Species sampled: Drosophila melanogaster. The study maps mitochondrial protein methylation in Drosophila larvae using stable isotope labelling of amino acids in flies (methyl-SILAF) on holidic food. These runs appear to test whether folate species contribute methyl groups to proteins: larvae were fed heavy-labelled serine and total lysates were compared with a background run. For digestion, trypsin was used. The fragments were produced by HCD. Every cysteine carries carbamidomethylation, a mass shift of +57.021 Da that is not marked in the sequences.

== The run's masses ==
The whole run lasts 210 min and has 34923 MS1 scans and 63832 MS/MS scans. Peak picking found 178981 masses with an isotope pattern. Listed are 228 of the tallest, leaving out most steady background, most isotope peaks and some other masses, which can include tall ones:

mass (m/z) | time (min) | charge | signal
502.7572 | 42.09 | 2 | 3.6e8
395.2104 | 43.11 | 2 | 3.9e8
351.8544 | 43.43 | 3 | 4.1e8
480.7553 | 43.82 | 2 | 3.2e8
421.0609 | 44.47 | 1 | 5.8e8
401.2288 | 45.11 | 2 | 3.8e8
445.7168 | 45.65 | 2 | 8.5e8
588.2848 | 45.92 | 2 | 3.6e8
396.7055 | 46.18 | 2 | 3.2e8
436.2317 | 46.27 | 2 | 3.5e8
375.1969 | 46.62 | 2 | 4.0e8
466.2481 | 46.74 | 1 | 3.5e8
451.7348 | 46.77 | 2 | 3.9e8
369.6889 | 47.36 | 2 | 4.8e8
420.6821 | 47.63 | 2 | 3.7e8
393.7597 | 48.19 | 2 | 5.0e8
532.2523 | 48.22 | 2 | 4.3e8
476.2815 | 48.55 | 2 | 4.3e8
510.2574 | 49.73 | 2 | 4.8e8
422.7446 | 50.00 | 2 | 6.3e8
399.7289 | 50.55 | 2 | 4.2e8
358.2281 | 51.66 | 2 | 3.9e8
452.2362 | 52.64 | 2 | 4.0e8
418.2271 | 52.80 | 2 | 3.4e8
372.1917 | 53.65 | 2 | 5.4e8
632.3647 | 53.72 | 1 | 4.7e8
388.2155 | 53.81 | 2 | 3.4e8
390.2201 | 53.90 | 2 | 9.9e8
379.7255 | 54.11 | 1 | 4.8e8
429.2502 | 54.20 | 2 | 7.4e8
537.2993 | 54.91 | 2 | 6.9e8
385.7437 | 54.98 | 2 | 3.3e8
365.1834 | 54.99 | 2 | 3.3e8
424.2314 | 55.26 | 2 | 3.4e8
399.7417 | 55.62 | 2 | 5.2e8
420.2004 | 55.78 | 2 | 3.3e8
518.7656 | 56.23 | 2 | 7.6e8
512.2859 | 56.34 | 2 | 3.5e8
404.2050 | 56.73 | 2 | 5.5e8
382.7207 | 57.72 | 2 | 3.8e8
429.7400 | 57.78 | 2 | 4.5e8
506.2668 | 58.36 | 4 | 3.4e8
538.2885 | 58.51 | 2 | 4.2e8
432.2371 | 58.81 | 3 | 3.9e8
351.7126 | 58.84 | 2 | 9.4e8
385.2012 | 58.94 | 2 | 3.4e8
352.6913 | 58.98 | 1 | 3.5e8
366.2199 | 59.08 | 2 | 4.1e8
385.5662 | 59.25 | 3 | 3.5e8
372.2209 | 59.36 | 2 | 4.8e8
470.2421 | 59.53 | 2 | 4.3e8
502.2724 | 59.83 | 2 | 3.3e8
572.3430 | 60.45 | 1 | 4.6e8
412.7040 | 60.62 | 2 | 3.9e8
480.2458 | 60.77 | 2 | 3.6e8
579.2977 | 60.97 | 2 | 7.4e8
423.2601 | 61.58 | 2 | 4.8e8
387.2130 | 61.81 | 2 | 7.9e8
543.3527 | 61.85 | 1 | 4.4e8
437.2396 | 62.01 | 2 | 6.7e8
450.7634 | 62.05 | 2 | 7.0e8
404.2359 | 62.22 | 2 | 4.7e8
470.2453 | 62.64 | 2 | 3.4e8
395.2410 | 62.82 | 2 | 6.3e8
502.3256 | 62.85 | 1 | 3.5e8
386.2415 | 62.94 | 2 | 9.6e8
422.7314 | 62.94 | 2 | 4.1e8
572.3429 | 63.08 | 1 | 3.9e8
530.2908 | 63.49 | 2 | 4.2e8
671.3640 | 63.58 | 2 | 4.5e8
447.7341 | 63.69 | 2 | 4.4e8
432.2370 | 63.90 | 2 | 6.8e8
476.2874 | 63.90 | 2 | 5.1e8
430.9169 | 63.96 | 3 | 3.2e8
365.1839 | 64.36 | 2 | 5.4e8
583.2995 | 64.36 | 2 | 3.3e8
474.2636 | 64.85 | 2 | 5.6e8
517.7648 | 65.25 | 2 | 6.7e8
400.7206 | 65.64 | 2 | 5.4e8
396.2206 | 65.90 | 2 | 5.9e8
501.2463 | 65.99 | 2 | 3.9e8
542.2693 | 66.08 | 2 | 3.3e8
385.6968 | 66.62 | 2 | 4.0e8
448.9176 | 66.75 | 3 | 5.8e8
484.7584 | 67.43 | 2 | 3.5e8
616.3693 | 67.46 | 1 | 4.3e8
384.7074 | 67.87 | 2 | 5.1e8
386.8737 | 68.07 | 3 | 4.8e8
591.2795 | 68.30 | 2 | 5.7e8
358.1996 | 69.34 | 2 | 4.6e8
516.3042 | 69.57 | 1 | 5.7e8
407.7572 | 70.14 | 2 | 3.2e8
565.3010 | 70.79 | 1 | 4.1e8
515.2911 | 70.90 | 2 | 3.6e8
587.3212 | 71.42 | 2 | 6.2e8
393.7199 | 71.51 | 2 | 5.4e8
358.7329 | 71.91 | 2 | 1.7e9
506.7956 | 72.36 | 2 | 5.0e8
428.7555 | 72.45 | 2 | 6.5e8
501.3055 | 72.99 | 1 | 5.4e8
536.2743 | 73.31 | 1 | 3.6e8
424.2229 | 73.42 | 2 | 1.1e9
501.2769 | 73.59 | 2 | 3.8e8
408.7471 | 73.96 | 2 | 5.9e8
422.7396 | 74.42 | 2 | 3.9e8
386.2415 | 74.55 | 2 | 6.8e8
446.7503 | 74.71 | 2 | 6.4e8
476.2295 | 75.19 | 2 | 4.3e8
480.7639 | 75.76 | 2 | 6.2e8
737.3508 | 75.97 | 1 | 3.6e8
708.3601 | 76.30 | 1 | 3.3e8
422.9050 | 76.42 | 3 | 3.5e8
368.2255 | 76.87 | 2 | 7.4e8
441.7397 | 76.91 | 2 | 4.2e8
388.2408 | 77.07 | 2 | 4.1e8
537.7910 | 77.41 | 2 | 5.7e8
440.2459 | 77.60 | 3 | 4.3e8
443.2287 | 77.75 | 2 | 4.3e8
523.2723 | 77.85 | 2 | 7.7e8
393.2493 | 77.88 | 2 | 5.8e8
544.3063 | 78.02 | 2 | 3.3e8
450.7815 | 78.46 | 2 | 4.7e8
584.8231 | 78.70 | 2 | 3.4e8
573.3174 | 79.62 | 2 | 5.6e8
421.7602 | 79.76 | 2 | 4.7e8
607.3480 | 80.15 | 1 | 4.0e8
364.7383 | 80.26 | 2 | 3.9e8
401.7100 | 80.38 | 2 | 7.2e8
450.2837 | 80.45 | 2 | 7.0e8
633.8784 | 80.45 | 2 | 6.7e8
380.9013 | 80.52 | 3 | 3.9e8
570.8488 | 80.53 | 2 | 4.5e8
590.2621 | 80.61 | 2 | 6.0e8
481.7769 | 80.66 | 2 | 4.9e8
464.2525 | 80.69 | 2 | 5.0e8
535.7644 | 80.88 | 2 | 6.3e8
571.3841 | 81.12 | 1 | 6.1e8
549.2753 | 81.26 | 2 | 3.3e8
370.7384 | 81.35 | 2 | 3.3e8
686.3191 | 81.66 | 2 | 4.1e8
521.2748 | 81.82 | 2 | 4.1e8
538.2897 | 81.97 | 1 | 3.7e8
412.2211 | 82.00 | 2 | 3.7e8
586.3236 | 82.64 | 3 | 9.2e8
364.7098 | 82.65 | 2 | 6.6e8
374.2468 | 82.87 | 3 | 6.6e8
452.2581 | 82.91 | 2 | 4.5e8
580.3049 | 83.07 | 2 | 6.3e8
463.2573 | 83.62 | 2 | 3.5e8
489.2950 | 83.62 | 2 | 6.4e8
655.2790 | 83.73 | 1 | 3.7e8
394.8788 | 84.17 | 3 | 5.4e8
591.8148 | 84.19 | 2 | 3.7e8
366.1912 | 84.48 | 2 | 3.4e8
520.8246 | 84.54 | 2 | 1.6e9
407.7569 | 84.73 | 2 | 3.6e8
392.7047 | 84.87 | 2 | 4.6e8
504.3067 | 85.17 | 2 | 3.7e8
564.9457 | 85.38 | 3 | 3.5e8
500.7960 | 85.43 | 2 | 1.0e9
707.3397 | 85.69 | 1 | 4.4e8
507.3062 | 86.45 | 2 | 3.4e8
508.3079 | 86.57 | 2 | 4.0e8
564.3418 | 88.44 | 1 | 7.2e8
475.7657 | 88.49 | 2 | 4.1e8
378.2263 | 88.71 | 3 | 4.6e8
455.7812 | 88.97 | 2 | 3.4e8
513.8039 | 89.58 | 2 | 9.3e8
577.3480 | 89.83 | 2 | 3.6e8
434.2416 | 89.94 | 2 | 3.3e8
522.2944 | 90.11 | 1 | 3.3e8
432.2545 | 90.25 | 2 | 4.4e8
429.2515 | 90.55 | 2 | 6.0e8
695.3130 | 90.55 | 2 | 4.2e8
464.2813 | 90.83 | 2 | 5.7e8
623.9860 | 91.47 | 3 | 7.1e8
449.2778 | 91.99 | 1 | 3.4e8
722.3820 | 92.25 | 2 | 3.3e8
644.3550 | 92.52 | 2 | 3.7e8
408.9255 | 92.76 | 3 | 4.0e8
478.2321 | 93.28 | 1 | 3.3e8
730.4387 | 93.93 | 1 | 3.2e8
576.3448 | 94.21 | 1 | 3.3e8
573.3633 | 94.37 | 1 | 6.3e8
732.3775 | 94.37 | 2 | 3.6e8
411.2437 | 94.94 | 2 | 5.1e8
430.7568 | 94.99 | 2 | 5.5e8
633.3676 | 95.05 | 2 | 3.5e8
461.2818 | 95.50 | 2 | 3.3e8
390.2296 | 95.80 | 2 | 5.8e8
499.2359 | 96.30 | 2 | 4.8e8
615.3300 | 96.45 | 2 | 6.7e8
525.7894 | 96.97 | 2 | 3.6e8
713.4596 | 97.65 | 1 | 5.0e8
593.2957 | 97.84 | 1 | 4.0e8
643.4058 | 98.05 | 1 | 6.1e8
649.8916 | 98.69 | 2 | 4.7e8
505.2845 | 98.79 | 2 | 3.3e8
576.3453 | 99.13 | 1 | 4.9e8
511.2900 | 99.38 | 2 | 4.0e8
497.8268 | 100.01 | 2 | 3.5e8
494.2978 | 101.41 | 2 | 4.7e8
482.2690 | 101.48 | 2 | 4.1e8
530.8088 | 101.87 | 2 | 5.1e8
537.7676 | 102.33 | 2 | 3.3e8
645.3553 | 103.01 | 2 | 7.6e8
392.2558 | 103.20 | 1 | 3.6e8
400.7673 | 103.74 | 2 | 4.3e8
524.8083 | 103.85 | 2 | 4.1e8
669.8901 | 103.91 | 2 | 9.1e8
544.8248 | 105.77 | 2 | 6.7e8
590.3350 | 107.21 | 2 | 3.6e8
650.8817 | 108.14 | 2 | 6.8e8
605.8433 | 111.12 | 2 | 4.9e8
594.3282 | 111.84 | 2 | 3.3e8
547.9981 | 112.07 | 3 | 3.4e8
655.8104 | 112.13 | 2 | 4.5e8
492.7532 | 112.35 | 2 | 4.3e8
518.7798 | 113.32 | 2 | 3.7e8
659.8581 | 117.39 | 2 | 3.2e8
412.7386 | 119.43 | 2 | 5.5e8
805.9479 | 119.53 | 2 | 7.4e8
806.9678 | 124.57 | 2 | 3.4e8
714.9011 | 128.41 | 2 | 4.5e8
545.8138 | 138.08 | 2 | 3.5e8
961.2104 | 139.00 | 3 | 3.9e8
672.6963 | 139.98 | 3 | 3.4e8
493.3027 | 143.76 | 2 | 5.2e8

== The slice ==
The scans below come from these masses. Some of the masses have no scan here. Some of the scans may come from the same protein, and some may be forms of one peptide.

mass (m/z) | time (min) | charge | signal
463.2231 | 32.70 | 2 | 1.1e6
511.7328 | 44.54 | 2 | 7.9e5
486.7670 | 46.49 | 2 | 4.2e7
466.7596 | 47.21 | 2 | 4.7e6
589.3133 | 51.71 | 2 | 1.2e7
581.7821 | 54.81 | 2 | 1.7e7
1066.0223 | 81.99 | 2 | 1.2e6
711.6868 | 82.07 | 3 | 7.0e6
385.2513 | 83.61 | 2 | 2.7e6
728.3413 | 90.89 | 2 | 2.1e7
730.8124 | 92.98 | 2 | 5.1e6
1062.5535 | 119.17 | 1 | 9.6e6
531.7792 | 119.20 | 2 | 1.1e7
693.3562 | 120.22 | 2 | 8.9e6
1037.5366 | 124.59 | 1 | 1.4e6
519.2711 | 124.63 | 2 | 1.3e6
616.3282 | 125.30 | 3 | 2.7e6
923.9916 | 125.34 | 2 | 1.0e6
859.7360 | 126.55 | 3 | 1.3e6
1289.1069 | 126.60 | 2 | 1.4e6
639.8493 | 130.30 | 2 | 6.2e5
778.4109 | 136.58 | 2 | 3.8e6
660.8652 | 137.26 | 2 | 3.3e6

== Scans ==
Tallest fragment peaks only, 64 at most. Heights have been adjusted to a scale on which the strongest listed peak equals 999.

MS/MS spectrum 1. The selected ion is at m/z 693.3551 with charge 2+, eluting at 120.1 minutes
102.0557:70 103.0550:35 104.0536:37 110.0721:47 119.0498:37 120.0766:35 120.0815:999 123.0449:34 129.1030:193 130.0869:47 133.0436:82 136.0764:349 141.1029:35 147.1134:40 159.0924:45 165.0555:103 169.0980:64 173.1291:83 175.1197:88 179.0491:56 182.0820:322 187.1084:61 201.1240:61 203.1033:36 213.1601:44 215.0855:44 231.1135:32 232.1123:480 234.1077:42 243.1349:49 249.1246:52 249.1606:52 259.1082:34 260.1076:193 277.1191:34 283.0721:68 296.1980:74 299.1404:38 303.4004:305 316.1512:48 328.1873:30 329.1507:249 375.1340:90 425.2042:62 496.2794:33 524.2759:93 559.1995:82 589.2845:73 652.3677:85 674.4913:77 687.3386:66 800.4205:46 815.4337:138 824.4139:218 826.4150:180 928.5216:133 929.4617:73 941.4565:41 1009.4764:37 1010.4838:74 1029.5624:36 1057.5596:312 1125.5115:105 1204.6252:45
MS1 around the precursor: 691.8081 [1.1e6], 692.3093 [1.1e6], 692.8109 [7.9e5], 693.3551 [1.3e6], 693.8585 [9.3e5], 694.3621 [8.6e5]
Proposed sequence: KPPTEVYLEFY 99%
Source protein: Acyl-CoA binding protein 5 (Acbp5, Q9VSP9)
Peaks accounted for:
- 102.0557: imm. E
- 120.0815: imm. F
- 136.0764: imm. Y
- 182.0820: y1
- 329.1507: y2
- 425.2042: int PPTE
- 524.2759: int PPTEV
- 652.3677: b6
- 687.3386: int PPTEVY
- 815.4337: b7
- 928.5216: b8
- 1029.5624: a9
- 1057.5596: b9
- 1204.6252: b10

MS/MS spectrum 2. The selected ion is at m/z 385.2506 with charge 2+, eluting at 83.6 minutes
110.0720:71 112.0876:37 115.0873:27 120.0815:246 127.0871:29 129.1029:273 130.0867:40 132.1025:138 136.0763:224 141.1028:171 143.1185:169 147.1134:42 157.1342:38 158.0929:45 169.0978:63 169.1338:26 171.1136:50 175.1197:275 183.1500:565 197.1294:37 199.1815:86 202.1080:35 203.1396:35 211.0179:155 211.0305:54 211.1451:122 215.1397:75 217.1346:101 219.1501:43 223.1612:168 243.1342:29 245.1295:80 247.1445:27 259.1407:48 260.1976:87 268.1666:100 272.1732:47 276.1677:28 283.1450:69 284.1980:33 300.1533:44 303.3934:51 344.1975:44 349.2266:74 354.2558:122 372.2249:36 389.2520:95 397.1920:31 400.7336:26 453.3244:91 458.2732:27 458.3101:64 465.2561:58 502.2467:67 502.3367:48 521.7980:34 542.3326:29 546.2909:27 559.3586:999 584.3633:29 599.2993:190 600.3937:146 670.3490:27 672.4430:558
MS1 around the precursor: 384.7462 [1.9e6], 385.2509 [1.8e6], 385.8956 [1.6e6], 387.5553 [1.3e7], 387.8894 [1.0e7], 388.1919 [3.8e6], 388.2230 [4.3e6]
Proposed sequence: PLGILTR 99%
Source protein: 2-oxoglutarate dehydrogenase, mitochondrial (Ogdh1, Q8IQQ0)
Peaks accounted for:
- 112.0876: imm. R-NH3
- 143.1185: int LG-CO
- 158.0929: y1-NH3
- 171.1136: int LG
- 175.1197: y1
- 183.1500: a2
- 197.1294: int LT-H2O
- 211.1451: b2
- 215.1397: int LT
- 259.1407: y2-NH3
- 268.1666: b3
- 276.1677: y2
- 284.1980: int LGI
- 372.2249: y3-NH3
- 389.2520: y3
- 502.3367: y4
- 542.3326: y5-NH3
- 559.3586: y5
- 672.4430: y6

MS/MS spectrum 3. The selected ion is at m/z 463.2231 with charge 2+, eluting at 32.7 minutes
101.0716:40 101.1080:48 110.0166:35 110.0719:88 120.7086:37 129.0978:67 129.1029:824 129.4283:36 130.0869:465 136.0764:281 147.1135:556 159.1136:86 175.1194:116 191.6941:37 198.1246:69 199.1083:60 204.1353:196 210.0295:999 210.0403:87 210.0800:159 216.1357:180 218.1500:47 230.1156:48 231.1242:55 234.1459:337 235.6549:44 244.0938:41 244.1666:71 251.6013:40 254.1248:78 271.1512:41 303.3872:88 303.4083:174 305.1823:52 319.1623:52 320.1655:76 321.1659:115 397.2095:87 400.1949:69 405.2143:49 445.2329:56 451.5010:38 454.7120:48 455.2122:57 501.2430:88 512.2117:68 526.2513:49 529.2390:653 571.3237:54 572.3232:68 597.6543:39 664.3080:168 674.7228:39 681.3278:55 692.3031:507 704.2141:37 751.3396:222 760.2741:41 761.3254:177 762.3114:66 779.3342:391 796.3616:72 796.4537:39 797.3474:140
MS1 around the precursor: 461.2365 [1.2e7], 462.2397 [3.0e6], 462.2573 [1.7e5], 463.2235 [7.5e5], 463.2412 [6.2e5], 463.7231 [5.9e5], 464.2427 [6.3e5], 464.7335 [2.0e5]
Proposed sequence: NREEYSK 98%
Source protein: OCIA domain-containing protein 1 (asrij, Q9W1X9)
Peaks accounted for:
- 101.1080: imm. K
- 129.1029: y1-H2O
- 130.0869: y1-NH3
- 136.0764: imm. Y
- 147.1135: y1
- 216.1357: y2-H2O
- 234.1459: y2
- 254.1248: b2-NH3
- 271.1512: b2
- 397.2095: y3
- 400.1949: b3
- 454.7120: p-NH3++
- 501.2430: a4
- 512.2117: b4-NH3
- 526.2513: y4
- 529.2390: b4
- 664.3080: a5
- 692.3031: b5
- 751.3396: a6
- 761.3254: b6-H2O
- 762.3114: b6-NH3
- 779.3342: b6

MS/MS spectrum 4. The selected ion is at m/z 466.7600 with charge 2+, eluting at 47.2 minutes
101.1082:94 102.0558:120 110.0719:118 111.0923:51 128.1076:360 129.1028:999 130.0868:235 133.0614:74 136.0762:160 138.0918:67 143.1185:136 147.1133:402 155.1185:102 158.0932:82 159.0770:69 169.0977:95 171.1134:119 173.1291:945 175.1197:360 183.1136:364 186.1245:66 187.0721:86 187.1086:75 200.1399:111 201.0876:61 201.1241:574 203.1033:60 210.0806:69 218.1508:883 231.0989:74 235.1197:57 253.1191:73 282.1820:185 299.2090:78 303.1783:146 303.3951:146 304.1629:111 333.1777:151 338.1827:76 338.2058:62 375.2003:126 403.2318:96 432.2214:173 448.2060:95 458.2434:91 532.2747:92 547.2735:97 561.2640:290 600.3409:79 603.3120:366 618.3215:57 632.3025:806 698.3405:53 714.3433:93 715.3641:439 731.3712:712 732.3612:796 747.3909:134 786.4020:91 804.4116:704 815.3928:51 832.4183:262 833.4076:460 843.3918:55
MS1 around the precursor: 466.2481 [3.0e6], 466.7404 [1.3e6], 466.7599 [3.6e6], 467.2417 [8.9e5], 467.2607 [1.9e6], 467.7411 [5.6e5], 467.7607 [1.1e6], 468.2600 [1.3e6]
Proposed sequence: KGLSVDDAK 99%
Source protein: Acyl-CoA binding protein 5 (Acbp5, Q9VSP9)
Peaks accounted for:
- 101.1082: a1
- 129.1028: y1-H2O
- 130.0868: y1-NH3
- 147.1133: y1
- 169.0977: b2-NH3
- 186.1245: b2
- 200.1399: y2-H2O
- 201.1241: y2-NH3
- 218.1508: y2
- 282.1820: b3-NH3
- 299.2090: b3
- 333.1777: y3
- 448.2060: y4
- 458.2434: p-NH3++
- 547.2735: y5
- 600.3409: b6
- 698.3405: b7-NH3
- 715.3641: b7
- 747.3909: y7
- 786.4020: b8
- 804.4116: y8

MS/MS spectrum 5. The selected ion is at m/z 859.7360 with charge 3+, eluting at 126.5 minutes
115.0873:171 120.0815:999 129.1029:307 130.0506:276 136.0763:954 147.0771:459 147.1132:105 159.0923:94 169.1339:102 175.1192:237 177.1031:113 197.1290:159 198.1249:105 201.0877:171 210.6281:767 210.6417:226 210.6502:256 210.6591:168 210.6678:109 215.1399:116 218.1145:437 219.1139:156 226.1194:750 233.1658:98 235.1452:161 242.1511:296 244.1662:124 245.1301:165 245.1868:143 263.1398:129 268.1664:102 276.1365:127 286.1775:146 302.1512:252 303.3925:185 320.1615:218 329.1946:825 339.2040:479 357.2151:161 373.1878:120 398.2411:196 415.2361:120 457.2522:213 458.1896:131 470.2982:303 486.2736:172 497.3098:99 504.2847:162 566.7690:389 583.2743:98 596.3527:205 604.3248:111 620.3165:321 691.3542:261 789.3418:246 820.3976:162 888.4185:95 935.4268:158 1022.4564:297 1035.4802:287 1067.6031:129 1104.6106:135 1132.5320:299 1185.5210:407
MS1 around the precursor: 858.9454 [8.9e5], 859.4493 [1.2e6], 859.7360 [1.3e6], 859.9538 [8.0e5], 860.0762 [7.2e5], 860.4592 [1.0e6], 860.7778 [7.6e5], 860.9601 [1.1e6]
Proposed sequence: AFTLAPFSPSSADVYSDEAYQPGR via the M+1 peak 90%
Source protein: OCIA domain-containing protein 1 (asrij, Q9W1X9)
Peaks accounted for:
- 120.0815: imm. F
- 136.0763: imm. Y
- 175.1192: y1
- 219.1139: b2
- 268.1664: int TLA-H2O
- 286.1775: int TLA
- 302.1512: b3-H2O
- 320.1615: b3
- 329.1946: y3
- 415.2361: b4-H2O
- 457.2522: y4
- 458.1896: int PSSAD
- 486.2736: b5-H2O
- 504.2847: b5
- 620.3165: y5
- 691.3542: y6
- 820.3976: y7
- 935.4268: y8
- 1022.4564: y9
- 1185.5210: y10

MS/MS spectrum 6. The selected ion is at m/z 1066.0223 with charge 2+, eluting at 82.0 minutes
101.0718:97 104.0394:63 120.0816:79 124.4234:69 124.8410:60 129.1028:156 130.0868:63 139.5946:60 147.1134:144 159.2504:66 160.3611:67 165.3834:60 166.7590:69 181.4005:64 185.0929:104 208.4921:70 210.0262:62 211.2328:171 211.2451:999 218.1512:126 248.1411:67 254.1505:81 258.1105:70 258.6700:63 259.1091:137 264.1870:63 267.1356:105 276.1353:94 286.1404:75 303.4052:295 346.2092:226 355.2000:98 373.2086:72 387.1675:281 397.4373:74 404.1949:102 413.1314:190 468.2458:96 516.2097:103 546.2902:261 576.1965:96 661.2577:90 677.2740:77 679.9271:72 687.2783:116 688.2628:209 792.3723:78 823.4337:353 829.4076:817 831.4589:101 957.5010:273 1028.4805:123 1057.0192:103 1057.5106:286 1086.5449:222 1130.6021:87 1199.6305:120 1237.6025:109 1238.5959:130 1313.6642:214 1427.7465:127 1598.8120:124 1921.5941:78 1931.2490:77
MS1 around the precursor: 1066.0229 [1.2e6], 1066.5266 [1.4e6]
Proposed sequence: QFQEGDINIEKPADAEGAAK 99%
Source protein: Acyl-CoA binding protein 5 (Acbp5, Q9VSP9)
Peaks accounted for:
- 101.0718: a1
- 120.0816: imm. F
- 129.1028: y1-H2O
- 130.0868: y1-NH3
- 147.1134: y1
- 218.1512: y2
- 248.1411: a2
- 258.1105: int QE
- 259.1091: b2-NH3
- 276.1353: b2
- 286.1404: int GDI
- 346.2092: y4
- 355.2000: int EKP
- 387.1675: b3-NH3
- 404.1949: b3
- 516.2097: b4-NH3
- 546.2902: y6
- 687.2783: b6-H2O
- 688.2628: b6-NH3
- 829.4076: y9
- 957.5010: y10
- 1028.4805: b9-NH3
- 1057.0192: p-H2O++
- 1057.5106: p-NH3++
- 1086.5449: y11
- 1199.6305: y12
- 1313.6642: y13
- 1598.8120: y16

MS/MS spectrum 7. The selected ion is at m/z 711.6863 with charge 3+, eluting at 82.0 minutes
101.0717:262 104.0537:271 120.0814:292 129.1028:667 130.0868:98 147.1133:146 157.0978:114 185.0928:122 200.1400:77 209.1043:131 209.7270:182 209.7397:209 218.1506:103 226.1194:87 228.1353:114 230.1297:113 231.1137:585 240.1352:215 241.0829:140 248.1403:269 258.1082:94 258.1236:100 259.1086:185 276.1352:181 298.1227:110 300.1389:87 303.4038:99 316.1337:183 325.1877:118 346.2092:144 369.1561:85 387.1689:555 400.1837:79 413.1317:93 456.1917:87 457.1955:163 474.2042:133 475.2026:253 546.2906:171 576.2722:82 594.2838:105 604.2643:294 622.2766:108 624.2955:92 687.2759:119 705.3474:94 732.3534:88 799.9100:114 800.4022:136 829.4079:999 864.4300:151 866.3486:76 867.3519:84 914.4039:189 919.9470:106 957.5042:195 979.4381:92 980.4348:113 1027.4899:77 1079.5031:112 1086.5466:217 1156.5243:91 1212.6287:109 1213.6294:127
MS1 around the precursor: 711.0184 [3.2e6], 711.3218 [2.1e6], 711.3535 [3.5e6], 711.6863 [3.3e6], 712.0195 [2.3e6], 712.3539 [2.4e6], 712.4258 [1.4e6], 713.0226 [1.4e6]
Proposed sequence: QFQEGDINIEKPADAEGAAK via the M+2 peak 99%
Source protein: Acyl-CoA binding protein 5 (Acbp5, Q9VSP9)
Peaks accounted for:
- 101.0717: a1
- 120.0814: imm. F
- 129.1028: y1-H2O
- 130.0868: y1-NH3
- 147.1133: y1
- 200.1400: y2-H2O
- 218.1506: y2
- 228.1353: int IN
- 248.1403: a2
- 258.1082: int QE
- 258.1236: b2-H2O
- 259.1086: b2-NH3
- 276.1352: b2
- 346.2092: y4
- 387.1689: b3-NH3
- 400.1837: int GDIN
- 546.2906: y6
- 687.2759: b6-H2O
- 705.3474: p-NH3+++
- 732.3534: y8
- 799.9100: y16++
- 829.4079: y9
- 864.4300: y17++
- 914.4039: b8-H2O
- 919.9470: y18-NH3++
- 957.5042: y10
- 1027.4899: b9-H2O
- 1086.5466: y11
- 1156.5243: b10-H2O

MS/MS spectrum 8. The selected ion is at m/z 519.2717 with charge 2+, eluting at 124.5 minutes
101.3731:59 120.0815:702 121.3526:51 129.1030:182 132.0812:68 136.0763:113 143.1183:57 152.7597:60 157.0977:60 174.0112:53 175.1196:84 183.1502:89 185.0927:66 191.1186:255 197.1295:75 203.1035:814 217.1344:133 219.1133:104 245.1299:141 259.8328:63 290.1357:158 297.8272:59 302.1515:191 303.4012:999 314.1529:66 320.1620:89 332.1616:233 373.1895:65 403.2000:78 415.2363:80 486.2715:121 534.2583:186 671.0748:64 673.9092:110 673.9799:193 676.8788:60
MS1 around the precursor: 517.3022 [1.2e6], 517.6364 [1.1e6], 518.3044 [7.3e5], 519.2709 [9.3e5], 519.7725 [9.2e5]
Proposed sequence: AFTLAPFSPS 99%
Source protein: OCIA domain-containing protein 1 (asrij, Q9W1X9)
Peaks accounted for:
- 120.0815: imm. F
- 185.0927: y2-H2O
- 191.1186: a2
- 203.1035: y2
- 217.1344: int PF-CO
- 219.1133: b2
- 245.1299: int PF
- 290.1357: y3
- 302.1515: b3-H2O
- 314.1529: int PFS-H2O
- 320.1620: b3
- 332.1616: int PFS
- 403.2000: int APFS
- 415.2363: b4-H2O
- 486.2715: b5-H2O
- 534.2583: y5

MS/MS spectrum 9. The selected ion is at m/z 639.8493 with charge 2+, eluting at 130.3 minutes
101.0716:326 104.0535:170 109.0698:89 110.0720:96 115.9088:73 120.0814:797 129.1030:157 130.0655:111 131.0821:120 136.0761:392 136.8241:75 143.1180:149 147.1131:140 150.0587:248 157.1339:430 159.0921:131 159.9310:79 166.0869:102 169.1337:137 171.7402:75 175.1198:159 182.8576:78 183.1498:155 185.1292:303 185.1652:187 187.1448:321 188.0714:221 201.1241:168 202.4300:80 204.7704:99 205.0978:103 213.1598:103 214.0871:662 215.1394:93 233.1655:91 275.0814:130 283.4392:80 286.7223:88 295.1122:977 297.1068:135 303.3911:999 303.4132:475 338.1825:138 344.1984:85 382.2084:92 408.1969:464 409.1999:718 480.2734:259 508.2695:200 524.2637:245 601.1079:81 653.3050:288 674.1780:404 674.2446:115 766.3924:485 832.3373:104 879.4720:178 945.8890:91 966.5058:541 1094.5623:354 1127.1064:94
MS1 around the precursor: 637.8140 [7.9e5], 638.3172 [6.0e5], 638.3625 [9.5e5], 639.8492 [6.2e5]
Proposed sequence: AIQSLLEWYR 99%
Source protein: Microsomal triacylglycerol transfer protein (Mtp, Q9VIH3)
Peaks accounted for:
- 101.0716: imm. Q
- 136.0761: imm. Y
- 157.1339: a2
- 159.0921: imm. W
- 175.1198: y1
- 185.1292: b2
- 338.1825: y2
- 382.2084: b4-H2O
- 524.2637: y3
- 653.3050: y4
- 766.3924: y5
- 879.4720: y6
- 966.5058: y7
- 1094.5623: y8

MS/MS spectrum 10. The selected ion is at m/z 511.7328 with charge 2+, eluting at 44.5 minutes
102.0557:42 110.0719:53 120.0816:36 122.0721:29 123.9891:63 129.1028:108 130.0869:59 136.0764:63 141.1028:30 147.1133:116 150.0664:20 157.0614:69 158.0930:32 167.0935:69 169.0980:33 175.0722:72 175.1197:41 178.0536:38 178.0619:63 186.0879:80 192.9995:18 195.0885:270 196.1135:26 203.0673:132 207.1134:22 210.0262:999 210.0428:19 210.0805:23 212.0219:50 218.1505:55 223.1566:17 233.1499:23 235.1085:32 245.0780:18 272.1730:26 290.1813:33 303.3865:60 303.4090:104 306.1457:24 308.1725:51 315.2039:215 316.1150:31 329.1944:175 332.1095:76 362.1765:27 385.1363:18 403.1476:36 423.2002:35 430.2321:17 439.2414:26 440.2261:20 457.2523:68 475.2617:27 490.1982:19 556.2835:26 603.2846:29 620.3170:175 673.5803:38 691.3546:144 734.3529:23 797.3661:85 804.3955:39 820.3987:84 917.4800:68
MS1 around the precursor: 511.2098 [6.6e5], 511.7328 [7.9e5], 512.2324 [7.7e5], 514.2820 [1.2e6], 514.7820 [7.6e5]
Proposed sequence: SDEAYQPGR 99%
Source protein: OCIA domain-containing protein 1 (asrij, Q9W1X9)
Peaks accounted for:
- 102.0557: imm. E
- 136.0764: imm. Y
- 158.0930: y1-NH3
- 175.0722: a2
- 175.1197: y1
- 203.0673: b2
- 316.1150: int DEA
- 329.1944: y3
- 332.1095: b3
- 385.1363: b4-H2O
- 403.1476: b4
- 439.2414: y4-H2O
- 440.2261: y4-NH3
- 457.2523: y4
- 603.2846: y5-NH3
- 620.3170: y5
- 691.3546: y6
- 820.3987: y7

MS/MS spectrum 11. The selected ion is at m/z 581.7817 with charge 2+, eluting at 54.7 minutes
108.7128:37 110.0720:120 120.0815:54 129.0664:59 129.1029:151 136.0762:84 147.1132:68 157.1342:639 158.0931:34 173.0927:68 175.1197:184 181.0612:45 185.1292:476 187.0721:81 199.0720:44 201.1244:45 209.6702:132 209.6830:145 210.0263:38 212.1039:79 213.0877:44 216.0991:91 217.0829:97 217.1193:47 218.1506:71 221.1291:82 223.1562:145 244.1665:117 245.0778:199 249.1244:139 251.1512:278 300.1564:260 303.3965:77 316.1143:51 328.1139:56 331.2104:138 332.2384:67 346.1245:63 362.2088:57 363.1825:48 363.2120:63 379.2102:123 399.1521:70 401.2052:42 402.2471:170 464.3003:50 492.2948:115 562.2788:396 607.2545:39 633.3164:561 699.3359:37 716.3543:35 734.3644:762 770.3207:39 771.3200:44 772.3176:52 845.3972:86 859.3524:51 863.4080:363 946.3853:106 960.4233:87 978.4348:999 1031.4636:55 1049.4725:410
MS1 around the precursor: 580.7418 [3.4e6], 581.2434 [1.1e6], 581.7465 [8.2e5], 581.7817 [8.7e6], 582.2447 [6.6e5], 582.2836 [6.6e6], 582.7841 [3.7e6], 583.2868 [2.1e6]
Proposed sequence: LADETACAGVR 99%
Source protein: Cytochrome c oxidase assembly factor 5 (Dmel\CG13018, Q4V429)
Peaks accounted for:
- 129.0664: int AG
- 157.1342: a2
- 158.0931: y1-NH3
- 173.0927: int TA
- 175.1197: y1
- 185.1292: b2
- 187.0721: int AD
- 217.0829: int DE-CO
- 245.0778: int DE
- 300.1564: b3
- 316.1143: int ADE
- 328.1139: int DET-H2O
- 331.2104: y3
- 346.1245: int DET
- 402.2471: y4
- 562.2788: y5
- 633.3164: y6
- 716.3543: y7-H2O
- 734.3644: y7
- 845.3972: y8-H2O
- 863.4080: y8
- 960.4233: y9-H2O
- 978.4348: y9
- 1031.4636: y10-H2O
- 1049.4725: y10

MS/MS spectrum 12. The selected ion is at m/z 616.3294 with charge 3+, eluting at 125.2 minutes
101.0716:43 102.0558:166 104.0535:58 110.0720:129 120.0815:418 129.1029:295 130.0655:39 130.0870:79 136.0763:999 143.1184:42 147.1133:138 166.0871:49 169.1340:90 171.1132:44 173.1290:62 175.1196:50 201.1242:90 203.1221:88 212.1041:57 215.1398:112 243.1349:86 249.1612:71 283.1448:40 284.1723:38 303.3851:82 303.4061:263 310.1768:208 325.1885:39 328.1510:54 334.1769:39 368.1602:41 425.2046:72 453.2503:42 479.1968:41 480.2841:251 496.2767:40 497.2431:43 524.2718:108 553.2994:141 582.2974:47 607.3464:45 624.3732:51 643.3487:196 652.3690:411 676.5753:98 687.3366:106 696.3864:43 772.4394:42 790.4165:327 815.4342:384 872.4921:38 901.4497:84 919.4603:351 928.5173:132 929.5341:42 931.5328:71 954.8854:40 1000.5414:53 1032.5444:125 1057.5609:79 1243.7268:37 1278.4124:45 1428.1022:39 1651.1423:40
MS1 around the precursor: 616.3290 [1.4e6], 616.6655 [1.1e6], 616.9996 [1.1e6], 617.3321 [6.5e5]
Relative to scan 1, the neutral mass is about 461.27 Da heavier. The peaks in common include scan 1's b6, b7, b8 and b9. Moved by the same mass: that scan's y1 to 643.3487 (y5 here), y2 to 790.4165 (y6 here).
Proposed sequence: KPPTEVYLEFYGLYK 99%
Source protein: Acyl-CoA binding protein 5 (Acbp5, Q9VSP9)
Peaks accounted for:
- 102.0558: imm. E
- 120.0815: imm. F
- 129.1029: y1-H2O
- 130.0870: y1-NH3
- 136.0763: imm. Y
- 143.1184: int GL-CO
- 147.1133: y1
- 171.1132: int GL
- 215.1398: int LE-CO
- 243.1349: int LE
- 310.1768: y2
- 328.1510: int PTE
- 334.1769: int YGL
- 368.1602: int FYG
- 425.2046: int PPTE
- 480.2841: y4
- 497.2431: int YGLY
- 524.2718: int PPTEV
- 553.2994: b5
- 624.3732: a6
- 643.3487: y5
- 652.3690: b6
- 687.3366: int PPTEVY
- 790.4165: y6
- 815.4342: b7
- 901.4497: y7-H2O
- 919.4603: y7
- 928.5173: b8
- 1032.5444: y8
- 1057.5609: b9

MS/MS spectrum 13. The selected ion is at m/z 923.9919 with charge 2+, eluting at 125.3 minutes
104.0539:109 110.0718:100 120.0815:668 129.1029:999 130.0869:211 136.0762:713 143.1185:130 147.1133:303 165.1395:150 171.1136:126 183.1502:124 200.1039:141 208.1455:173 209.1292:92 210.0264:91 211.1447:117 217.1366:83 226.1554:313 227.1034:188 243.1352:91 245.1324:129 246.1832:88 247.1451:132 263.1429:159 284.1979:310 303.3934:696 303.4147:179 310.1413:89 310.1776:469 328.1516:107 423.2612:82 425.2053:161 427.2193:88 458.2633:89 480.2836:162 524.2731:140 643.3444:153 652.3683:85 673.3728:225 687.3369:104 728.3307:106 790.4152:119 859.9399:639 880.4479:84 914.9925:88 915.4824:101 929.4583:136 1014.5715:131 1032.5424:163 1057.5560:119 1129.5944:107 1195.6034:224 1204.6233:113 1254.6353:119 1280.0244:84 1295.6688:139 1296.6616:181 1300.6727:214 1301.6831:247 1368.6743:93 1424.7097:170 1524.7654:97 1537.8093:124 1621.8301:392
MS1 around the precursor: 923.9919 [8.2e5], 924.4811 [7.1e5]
The same neutral mass as scan 12, in a different charge state and at about the same time. Shared peaks include that scan's b6, b9, y1, y2, y4, y5, y6 and y8.
Proposed sequence: KPPTEVYLEFYGLYK 99%
Source protein: Acyl-CoA binding protein 5 (Acbp5, Q9VSP9)
Peaks accounted for:
- 120.0815: imm. F
- 129.1029: y1-H2O
- 130.0869: y1-NH3
- 136.0762: imm. Y
- 143.1185: int GL-CO
- 147.1133: y1
- 171.1136: int GL
- 208.1455: b2-H2O
- 209.1292: b2-NH3
- 226.1554: b2
- 243.1352: int LE
- 310.1413: int PTE-H2O
- 310.1776: y2
- 328.1516: int PTE
- 423.2612: y3
- 425.2053: int PPTE
- 427.2193: int PTEV
- 480.2836: y4
- 524.2731: int PPTEV
- 643.3444: y5
- 652.3683: b6
- 687.3369: int PPTEVY
- 790.4152: y6
- 859.9399: y14++
- 915.4824: p-NH3++
- 1032.5424: y8
- 1057.5560: b9
- 1195.6034: y9
- 1204.6233: b10
- 1424.7097: b12
- 1524.7654: y12
- 1537.8093: b13
- 1621.8301: y13

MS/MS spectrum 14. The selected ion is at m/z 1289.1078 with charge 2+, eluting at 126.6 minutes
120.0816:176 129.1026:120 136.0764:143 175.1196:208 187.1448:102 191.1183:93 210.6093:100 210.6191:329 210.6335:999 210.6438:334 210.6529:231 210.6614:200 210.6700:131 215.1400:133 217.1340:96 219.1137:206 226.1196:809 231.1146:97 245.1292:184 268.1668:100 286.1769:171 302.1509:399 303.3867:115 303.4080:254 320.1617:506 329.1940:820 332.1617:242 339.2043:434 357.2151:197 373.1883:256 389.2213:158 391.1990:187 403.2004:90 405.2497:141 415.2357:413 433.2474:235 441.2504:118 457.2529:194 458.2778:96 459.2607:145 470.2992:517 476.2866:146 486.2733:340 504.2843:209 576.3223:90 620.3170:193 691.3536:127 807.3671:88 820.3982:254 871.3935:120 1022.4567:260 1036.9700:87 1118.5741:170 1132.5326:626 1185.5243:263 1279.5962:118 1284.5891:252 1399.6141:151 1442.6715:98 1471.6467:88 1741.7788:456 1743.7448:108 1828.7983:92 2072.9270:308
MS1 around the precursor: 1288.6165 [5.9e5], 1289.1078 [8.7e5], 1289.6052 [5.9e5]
Proposed sequence: AFTLAPFSPSSADVYSDEAYQPGR via the M+1 peak 99%
Source protein: OCIA domain-containing protein 1 (asrij, Q9W1X9)
Peaks accounted for:
- 120.0816: imm. F
- 136.0764: imm. Y
- 175.1196: y1
- 187.1448: int TL-CO
- 191.1183: a2
- 215.1400: int TL
- 217.1340: int PF-CO
- 219.1137: b2
- 226.1196: int QP
- 245.1292: int PF
- 268.1668: int TLA-H2O
- 286.1769: int TLA
- 302.1509: b3-H2O
- 320.1617: b3
- 329.1940: y3
- 332.1617: int PFS
- 403.2004: int APFS
- 405.2497: a4
- 415.2357: b4-H2O
- 433.2474: b4
- 457.2529: y4
- 476.2866: a5
- 486.2733: b5-H2O
- 504.2843: b5
- 620.3170: y5
- 691.3536: y6
- 820.3982: y7
- 871.3935: y16++
- 1022.4567: y9
- 1036.9700: y19++
- 1185.5243: y10
- 1279.5962: p-H2O++
- 1284.5891: y11
- 1399.6141: y12
- 1741.7788: y16
- 1828.7983: y17
- 2072.9270: y19

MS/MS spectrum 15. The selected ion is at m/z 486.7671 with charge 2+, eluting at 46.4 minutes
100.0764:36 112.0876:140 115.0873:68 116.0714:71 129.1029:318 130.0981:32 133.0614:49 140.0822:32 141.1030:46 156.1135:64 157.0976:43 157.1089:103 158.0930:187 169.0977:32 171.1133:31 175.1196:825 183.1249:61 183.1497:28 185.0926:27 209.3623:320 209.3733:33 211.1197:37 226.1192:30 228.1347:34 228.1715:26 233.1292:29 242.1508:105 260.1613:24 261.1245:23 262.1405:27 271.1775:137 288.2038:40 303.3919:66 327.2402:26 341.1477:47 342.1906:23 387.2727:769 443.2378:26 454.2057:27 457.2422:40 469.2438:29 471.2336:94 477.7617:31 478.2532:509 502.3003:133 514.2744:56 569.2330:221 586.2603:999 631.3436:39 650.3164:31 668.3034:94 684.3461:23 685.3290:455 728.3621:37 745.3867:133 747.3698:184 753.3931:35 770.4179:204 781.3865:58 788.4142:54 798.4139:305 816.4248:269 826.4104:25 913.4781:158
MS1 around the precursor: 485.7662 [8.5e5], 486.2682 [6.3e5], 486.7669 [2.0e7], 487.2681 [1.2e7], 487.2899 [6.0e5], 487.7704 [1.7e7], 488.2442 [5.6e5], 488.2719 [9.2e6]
Proposed sequence: RANEDVLR 99%
Source protein: 2-oxoglutarate dehydrogenase, mitochondrial (Ogdh1, Q8IQQ0)
Peaks accounted for:
- 112.0876: imm. R-NH3
- 157.1089: y1-H2O
- 158.0930: y1-NH3
- 175.1196: y1
- 211.1197: b2-NH3
- 271.1775: y2-NH3
- 288.2038: y2
- 342.1906: b3
- 387.2727: y3
- 443.2378: a4
- 454.2057: b4-NH3
- 471.2336: b4
- 477.7617: p-H2O++
- 478.2532: p-NH3++
- 502.3003: y4
- 569.2330: b5-NH3
- 586.2603: b5
- 631.3436: y5
- 668.3034: b6-NH3
- 685.3290: b6
- 728.3621: y6-NH3
- 745.3867: y6
- 770.4179: a7
- 781.3865: b7-NH3
- 798.4139: b7
- 816.4248: y7

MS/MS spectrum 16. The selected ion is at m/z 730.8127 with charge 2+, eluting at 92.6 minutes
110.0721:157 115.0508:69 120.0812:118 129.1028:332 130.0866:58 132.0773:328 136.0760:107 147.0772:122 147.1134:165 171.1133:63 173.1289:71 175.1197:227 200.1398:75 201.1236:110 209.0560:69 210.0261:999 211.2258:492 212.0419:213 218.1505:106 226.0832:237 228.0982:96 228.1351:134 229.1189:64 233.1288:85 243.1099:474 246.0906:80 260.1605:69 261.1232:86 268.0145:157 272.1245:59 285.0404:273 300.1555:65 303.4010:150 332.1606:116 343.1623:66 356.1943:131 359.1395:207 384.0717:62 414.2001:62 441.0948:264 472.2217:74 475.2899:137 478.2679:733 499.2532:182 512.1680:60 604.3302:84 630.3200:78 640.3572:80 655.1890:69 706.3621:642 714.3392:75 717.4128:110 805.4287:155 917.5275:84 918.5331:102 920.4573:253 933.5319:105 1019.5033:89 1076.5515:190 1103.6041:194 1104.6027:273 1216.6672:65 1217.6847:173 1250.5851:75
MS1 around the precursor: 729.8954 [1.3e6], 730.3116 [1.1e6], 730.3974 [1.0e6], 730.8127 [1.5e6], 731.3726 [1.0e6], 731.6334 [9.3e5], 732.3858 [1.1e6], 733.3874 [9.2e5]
Proposed sequence: no reliable match
Several fragments fit a peptide of similar m/z: NQLGETVIETNLK (2+, m/z 729.90): y1 147.1134, b2 243.1099, b3 356.1943, y4 475.2899, y5 604.3302, y6 717.4128, y8 917.5275

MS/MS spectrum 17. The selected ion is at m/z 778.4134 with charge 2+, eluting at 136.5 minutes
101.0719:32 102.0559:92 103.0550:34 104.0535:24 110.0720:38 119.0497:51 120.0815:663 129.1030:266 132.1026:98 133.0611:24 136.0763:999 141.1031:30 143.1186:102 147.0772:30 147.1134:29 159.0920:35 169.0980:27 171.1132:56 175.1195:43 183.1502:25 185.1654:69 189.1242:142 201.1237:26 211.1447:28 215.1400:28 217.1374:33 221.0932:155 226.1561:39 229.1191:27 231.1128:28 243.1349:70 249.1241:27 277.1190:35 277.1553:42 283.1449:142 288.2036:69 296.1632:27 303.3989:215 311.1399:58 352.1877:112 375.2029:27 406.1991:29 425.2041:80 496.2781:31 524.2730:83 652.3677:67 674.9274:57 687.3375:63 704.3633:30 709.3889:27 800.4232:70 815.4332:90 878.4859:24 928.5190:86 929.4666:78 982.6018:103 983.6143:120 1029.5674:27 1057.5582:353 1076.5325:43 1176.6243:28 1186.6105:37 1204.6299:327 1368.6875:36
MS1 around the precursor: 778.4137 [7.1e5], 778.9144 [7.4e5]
Against scan 1, this peptide measures about 170.12 Da heavier. Recurring here: scan 1's b6, b7, b8, b9 and b10.
Proposed sequence: KPPTEVYLEFYGL 99%
Source protein: Acyl-CoA binding protein 5 (Acbp5, Q9VSP9)
Peaks accounted for:
- 102.0559: imm. E
- 120.0815: imm. F
- 132.1026: y1
- 136.0763: imm. Y
- 171.1132: y2-H2O
- 189.1242: y2
- 201.1237: int EV-CO
- 215.1400: int LE-CO
- 221.0932: int YG
- 226.1561: b2
- 229.1191: int EV
- 243.1349: int LE
- 249.1241: int EF-CO
- 277.1190: int EF
- 277.1553: int YL
- 283.1449: int FY-CO
- 296.1632: int PPT
- 311.1399: int FY
- 352.1877: y3
- 406.1991: int YLE
- 425.2041: int PPTE
- 524.2730: int PPTEV
- 652.3677: b6
- 687.3375: int PPTEVY
- 815.4332: b7
- 928.5190: b8
- 1029.5674: a9
- 1057.5582: b9
- 1186.6105: b10-H2O
- 1204.6299: b10

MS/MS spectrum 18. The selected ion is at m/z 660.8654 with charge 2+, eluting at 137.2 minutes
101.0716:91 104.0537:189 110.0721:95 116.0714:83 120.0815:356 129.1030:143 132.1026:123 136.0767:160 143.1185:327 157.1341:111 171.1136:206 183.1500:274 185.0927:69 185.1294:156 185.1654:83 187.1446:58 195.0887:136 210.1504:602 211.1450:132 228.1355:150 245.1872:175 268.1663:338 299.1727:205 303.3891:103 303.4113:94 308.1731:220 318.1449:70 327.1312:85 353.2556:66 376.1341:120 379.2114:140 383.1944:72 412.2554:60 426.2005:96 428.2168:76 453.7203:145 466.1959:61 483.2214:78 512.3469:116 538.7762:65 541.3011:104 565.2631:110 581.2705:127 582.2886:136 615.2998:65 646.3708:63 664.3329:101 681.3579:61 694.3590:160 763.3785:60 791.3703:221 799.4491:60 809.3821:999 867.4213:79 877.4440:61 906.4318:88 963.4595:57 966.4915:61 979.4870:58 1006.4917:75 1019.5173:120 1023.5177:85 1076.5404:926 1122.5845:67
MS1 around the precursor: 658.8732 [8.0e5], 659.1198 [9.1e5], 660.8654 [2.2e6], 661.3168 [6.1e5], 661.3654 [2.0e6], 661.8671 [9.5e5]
Proposed sequence: GHLASDLDPLGIL 99%
Source protein: 2-oxoglutarate dehydrogenase, mitochondrial (Ogdh1, Q8IQQ0)
Peaks accounted for:
- 110.0721: imm. H
- 132.1026: y1
- 195.0887: b2
- 245.1872: y2
- 268.1663: int PLG
- 308.1731: b3
- 379.2114: b4
- 383.1944: int DPLG
- 453.7203: b9++
- 512.3469: y5
- 538.7762: b11++
- 581.2705: b6
- 694.3590: b7
- 791.3703: b8-H2O
- 809.3821: b8
- 906.4318: b9
- 1019.5173: b10
- 1076.5404: b11

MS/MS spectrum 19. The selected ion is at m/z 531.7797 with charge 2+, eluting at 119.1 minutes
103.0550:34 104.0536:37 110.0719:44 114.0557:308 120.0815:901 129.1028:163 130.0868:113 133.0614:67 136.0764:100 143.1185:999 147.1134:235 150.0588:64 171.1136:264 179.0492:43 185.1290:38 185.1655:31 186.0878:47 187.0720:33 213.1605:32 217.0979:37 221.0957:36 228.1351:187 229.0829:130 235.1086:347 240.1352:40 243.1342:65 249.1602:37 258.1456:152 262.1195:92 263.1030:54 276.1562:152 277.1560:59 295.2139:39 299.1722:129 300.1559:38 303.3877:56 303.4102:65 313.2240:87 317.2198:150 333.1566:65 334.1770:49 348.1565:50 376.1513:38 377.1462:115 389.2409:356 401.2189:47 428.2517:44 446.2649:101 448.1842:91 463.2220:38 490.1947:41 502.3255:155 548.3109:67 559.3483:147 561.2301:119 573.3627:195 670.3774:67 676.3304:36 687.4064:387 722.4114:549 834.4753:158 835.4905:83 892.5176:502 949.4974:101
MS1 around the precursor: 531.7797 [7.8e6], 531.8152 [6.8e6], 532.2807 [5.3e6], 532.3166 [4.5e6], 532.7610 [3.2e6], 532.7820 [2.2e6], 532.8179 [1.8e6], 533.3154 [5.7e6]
Proposed sequence: (+42.01)-ADFNAILEK 99%
Source protein: Acyl-CoA binding protein 5 (Acbp5, Q9VSP9)
Peaks accounted for:
- 114.0557: b1
- 120.0815: imm. F
- 129.1028: y1-H2O
- 130.0868: y1-NH3
- 147.1134: y1
- 185.1290: int AI
- 186.0878: int NA
- 229.0829: b2
- 235.1086: int DF-CO
- 243.1342: int LE
- 258.1456: y2-H2O
- 262.1195: int FN
- 263.1030: int DF
- 276.1562: y2
- 299.1722: int NAI
- 333.1566: int FNA
- 348.1565: a3
- 376.1513: b3
- 377.1462: int DFN
- 389.2409: y3
- 448.1842: int DFNA
- 490.1947: b4
- 502.3255: y4
- 561.2301: b5
- 573.3627: y5
- 670.3774: y6-NH3
- 687.4064: y6
- 834.4753: y7
- 949.4974: y8
Likely co-fragmented peptide: GLGIYLEGLK (2+, m/z 531.82): b2 171.1136, b3 228.1351, y3 317.2198, y4 446.2649, y5 559.3483, y6 722.4114, y7 835.4905, y8 892.5176

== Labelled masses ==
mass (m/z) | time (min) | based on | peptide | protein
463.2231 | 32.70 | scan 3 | NREEYSK | asrij
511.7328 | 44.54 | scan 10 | SDEAYQPGR | asrij
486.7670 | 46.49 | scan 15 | RANEDVLR | Ogdh1
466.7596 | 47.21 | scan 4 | KGLSVDDAK | Acbp5
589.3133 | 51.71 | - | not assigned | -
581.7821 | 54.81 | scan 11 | LADETACAGVR | Cytochrome c oxidase assembly factor 5 (Q4V429)
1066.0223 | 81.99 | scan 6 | QFQEGDINIEKPADAEGAAK | Acbp5
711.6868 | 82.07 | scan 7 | QFQEGDINIEKPADAEGAAK via the M+2 peak | Acbp5
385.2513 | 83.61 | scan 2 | PLGILTR | Ogdh1
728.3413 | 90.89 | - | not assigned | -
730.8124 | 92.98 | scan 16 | not assigned | -
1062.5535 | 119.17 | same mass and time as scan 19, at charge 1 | (+42.01)-ADFNAILEK | Acbp5
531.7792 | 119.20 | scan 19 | (+42.01)-ADFNAILEK | Acbp5
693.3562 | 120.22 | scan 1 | KPPTEVYLEFY | Acbp5
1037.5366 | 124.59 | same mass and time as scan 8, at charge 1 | AFTLAPFSPS | asrij
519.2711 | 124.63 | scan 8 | AFTLAPFSPS | asrij
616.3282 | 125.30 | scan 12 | KPPTEVYLEFYGLYK | Acbp5
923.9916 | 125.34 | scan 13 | KPPTEVYLEFYGLYK | Acbp5
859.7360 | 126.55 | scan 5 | AFTLAPFSPSSADVYSDEAYQPGR via the M+1 peak | asrij
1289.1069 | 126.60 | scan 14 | AFTLAPFSPSSADVYSDEAYQPGR via the M+1 peak | asrij
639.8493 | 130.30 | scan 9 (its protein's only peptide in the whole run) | AIQSLLEWYR | Mtp (rests on one peptide)
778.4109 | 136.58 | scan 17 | KPPTEVYLEFYGL | Acbp5
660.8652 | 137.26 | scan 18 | GHLASDLDPLGIL | Ogdh1

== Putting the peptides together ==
- Scans 1, 4, 6, 7, 12, 13, 17 and 19: 6 peptides of Acyl-CoA binding protein 5 (Acbp5, Q9VSP9). These scans cover residues 2-10, 17-51 and 59-67 of its 82 residues.
- Scans 2, 15 and 18: 3 peptides of 2-oxoglutarate dehydrogenase, mitochondrial (Ogdh1, Q8IQQ0). These scans cover residues 141-155 and 167-174 of its 1017 residues.
- Scans 3, 5, 8, 10 and 14: 4 peptides of OCIA domain-containing protein 1 (asrij, Q9W1X9). These scans cover residues 134-157 and 210-216 of its 257 residues.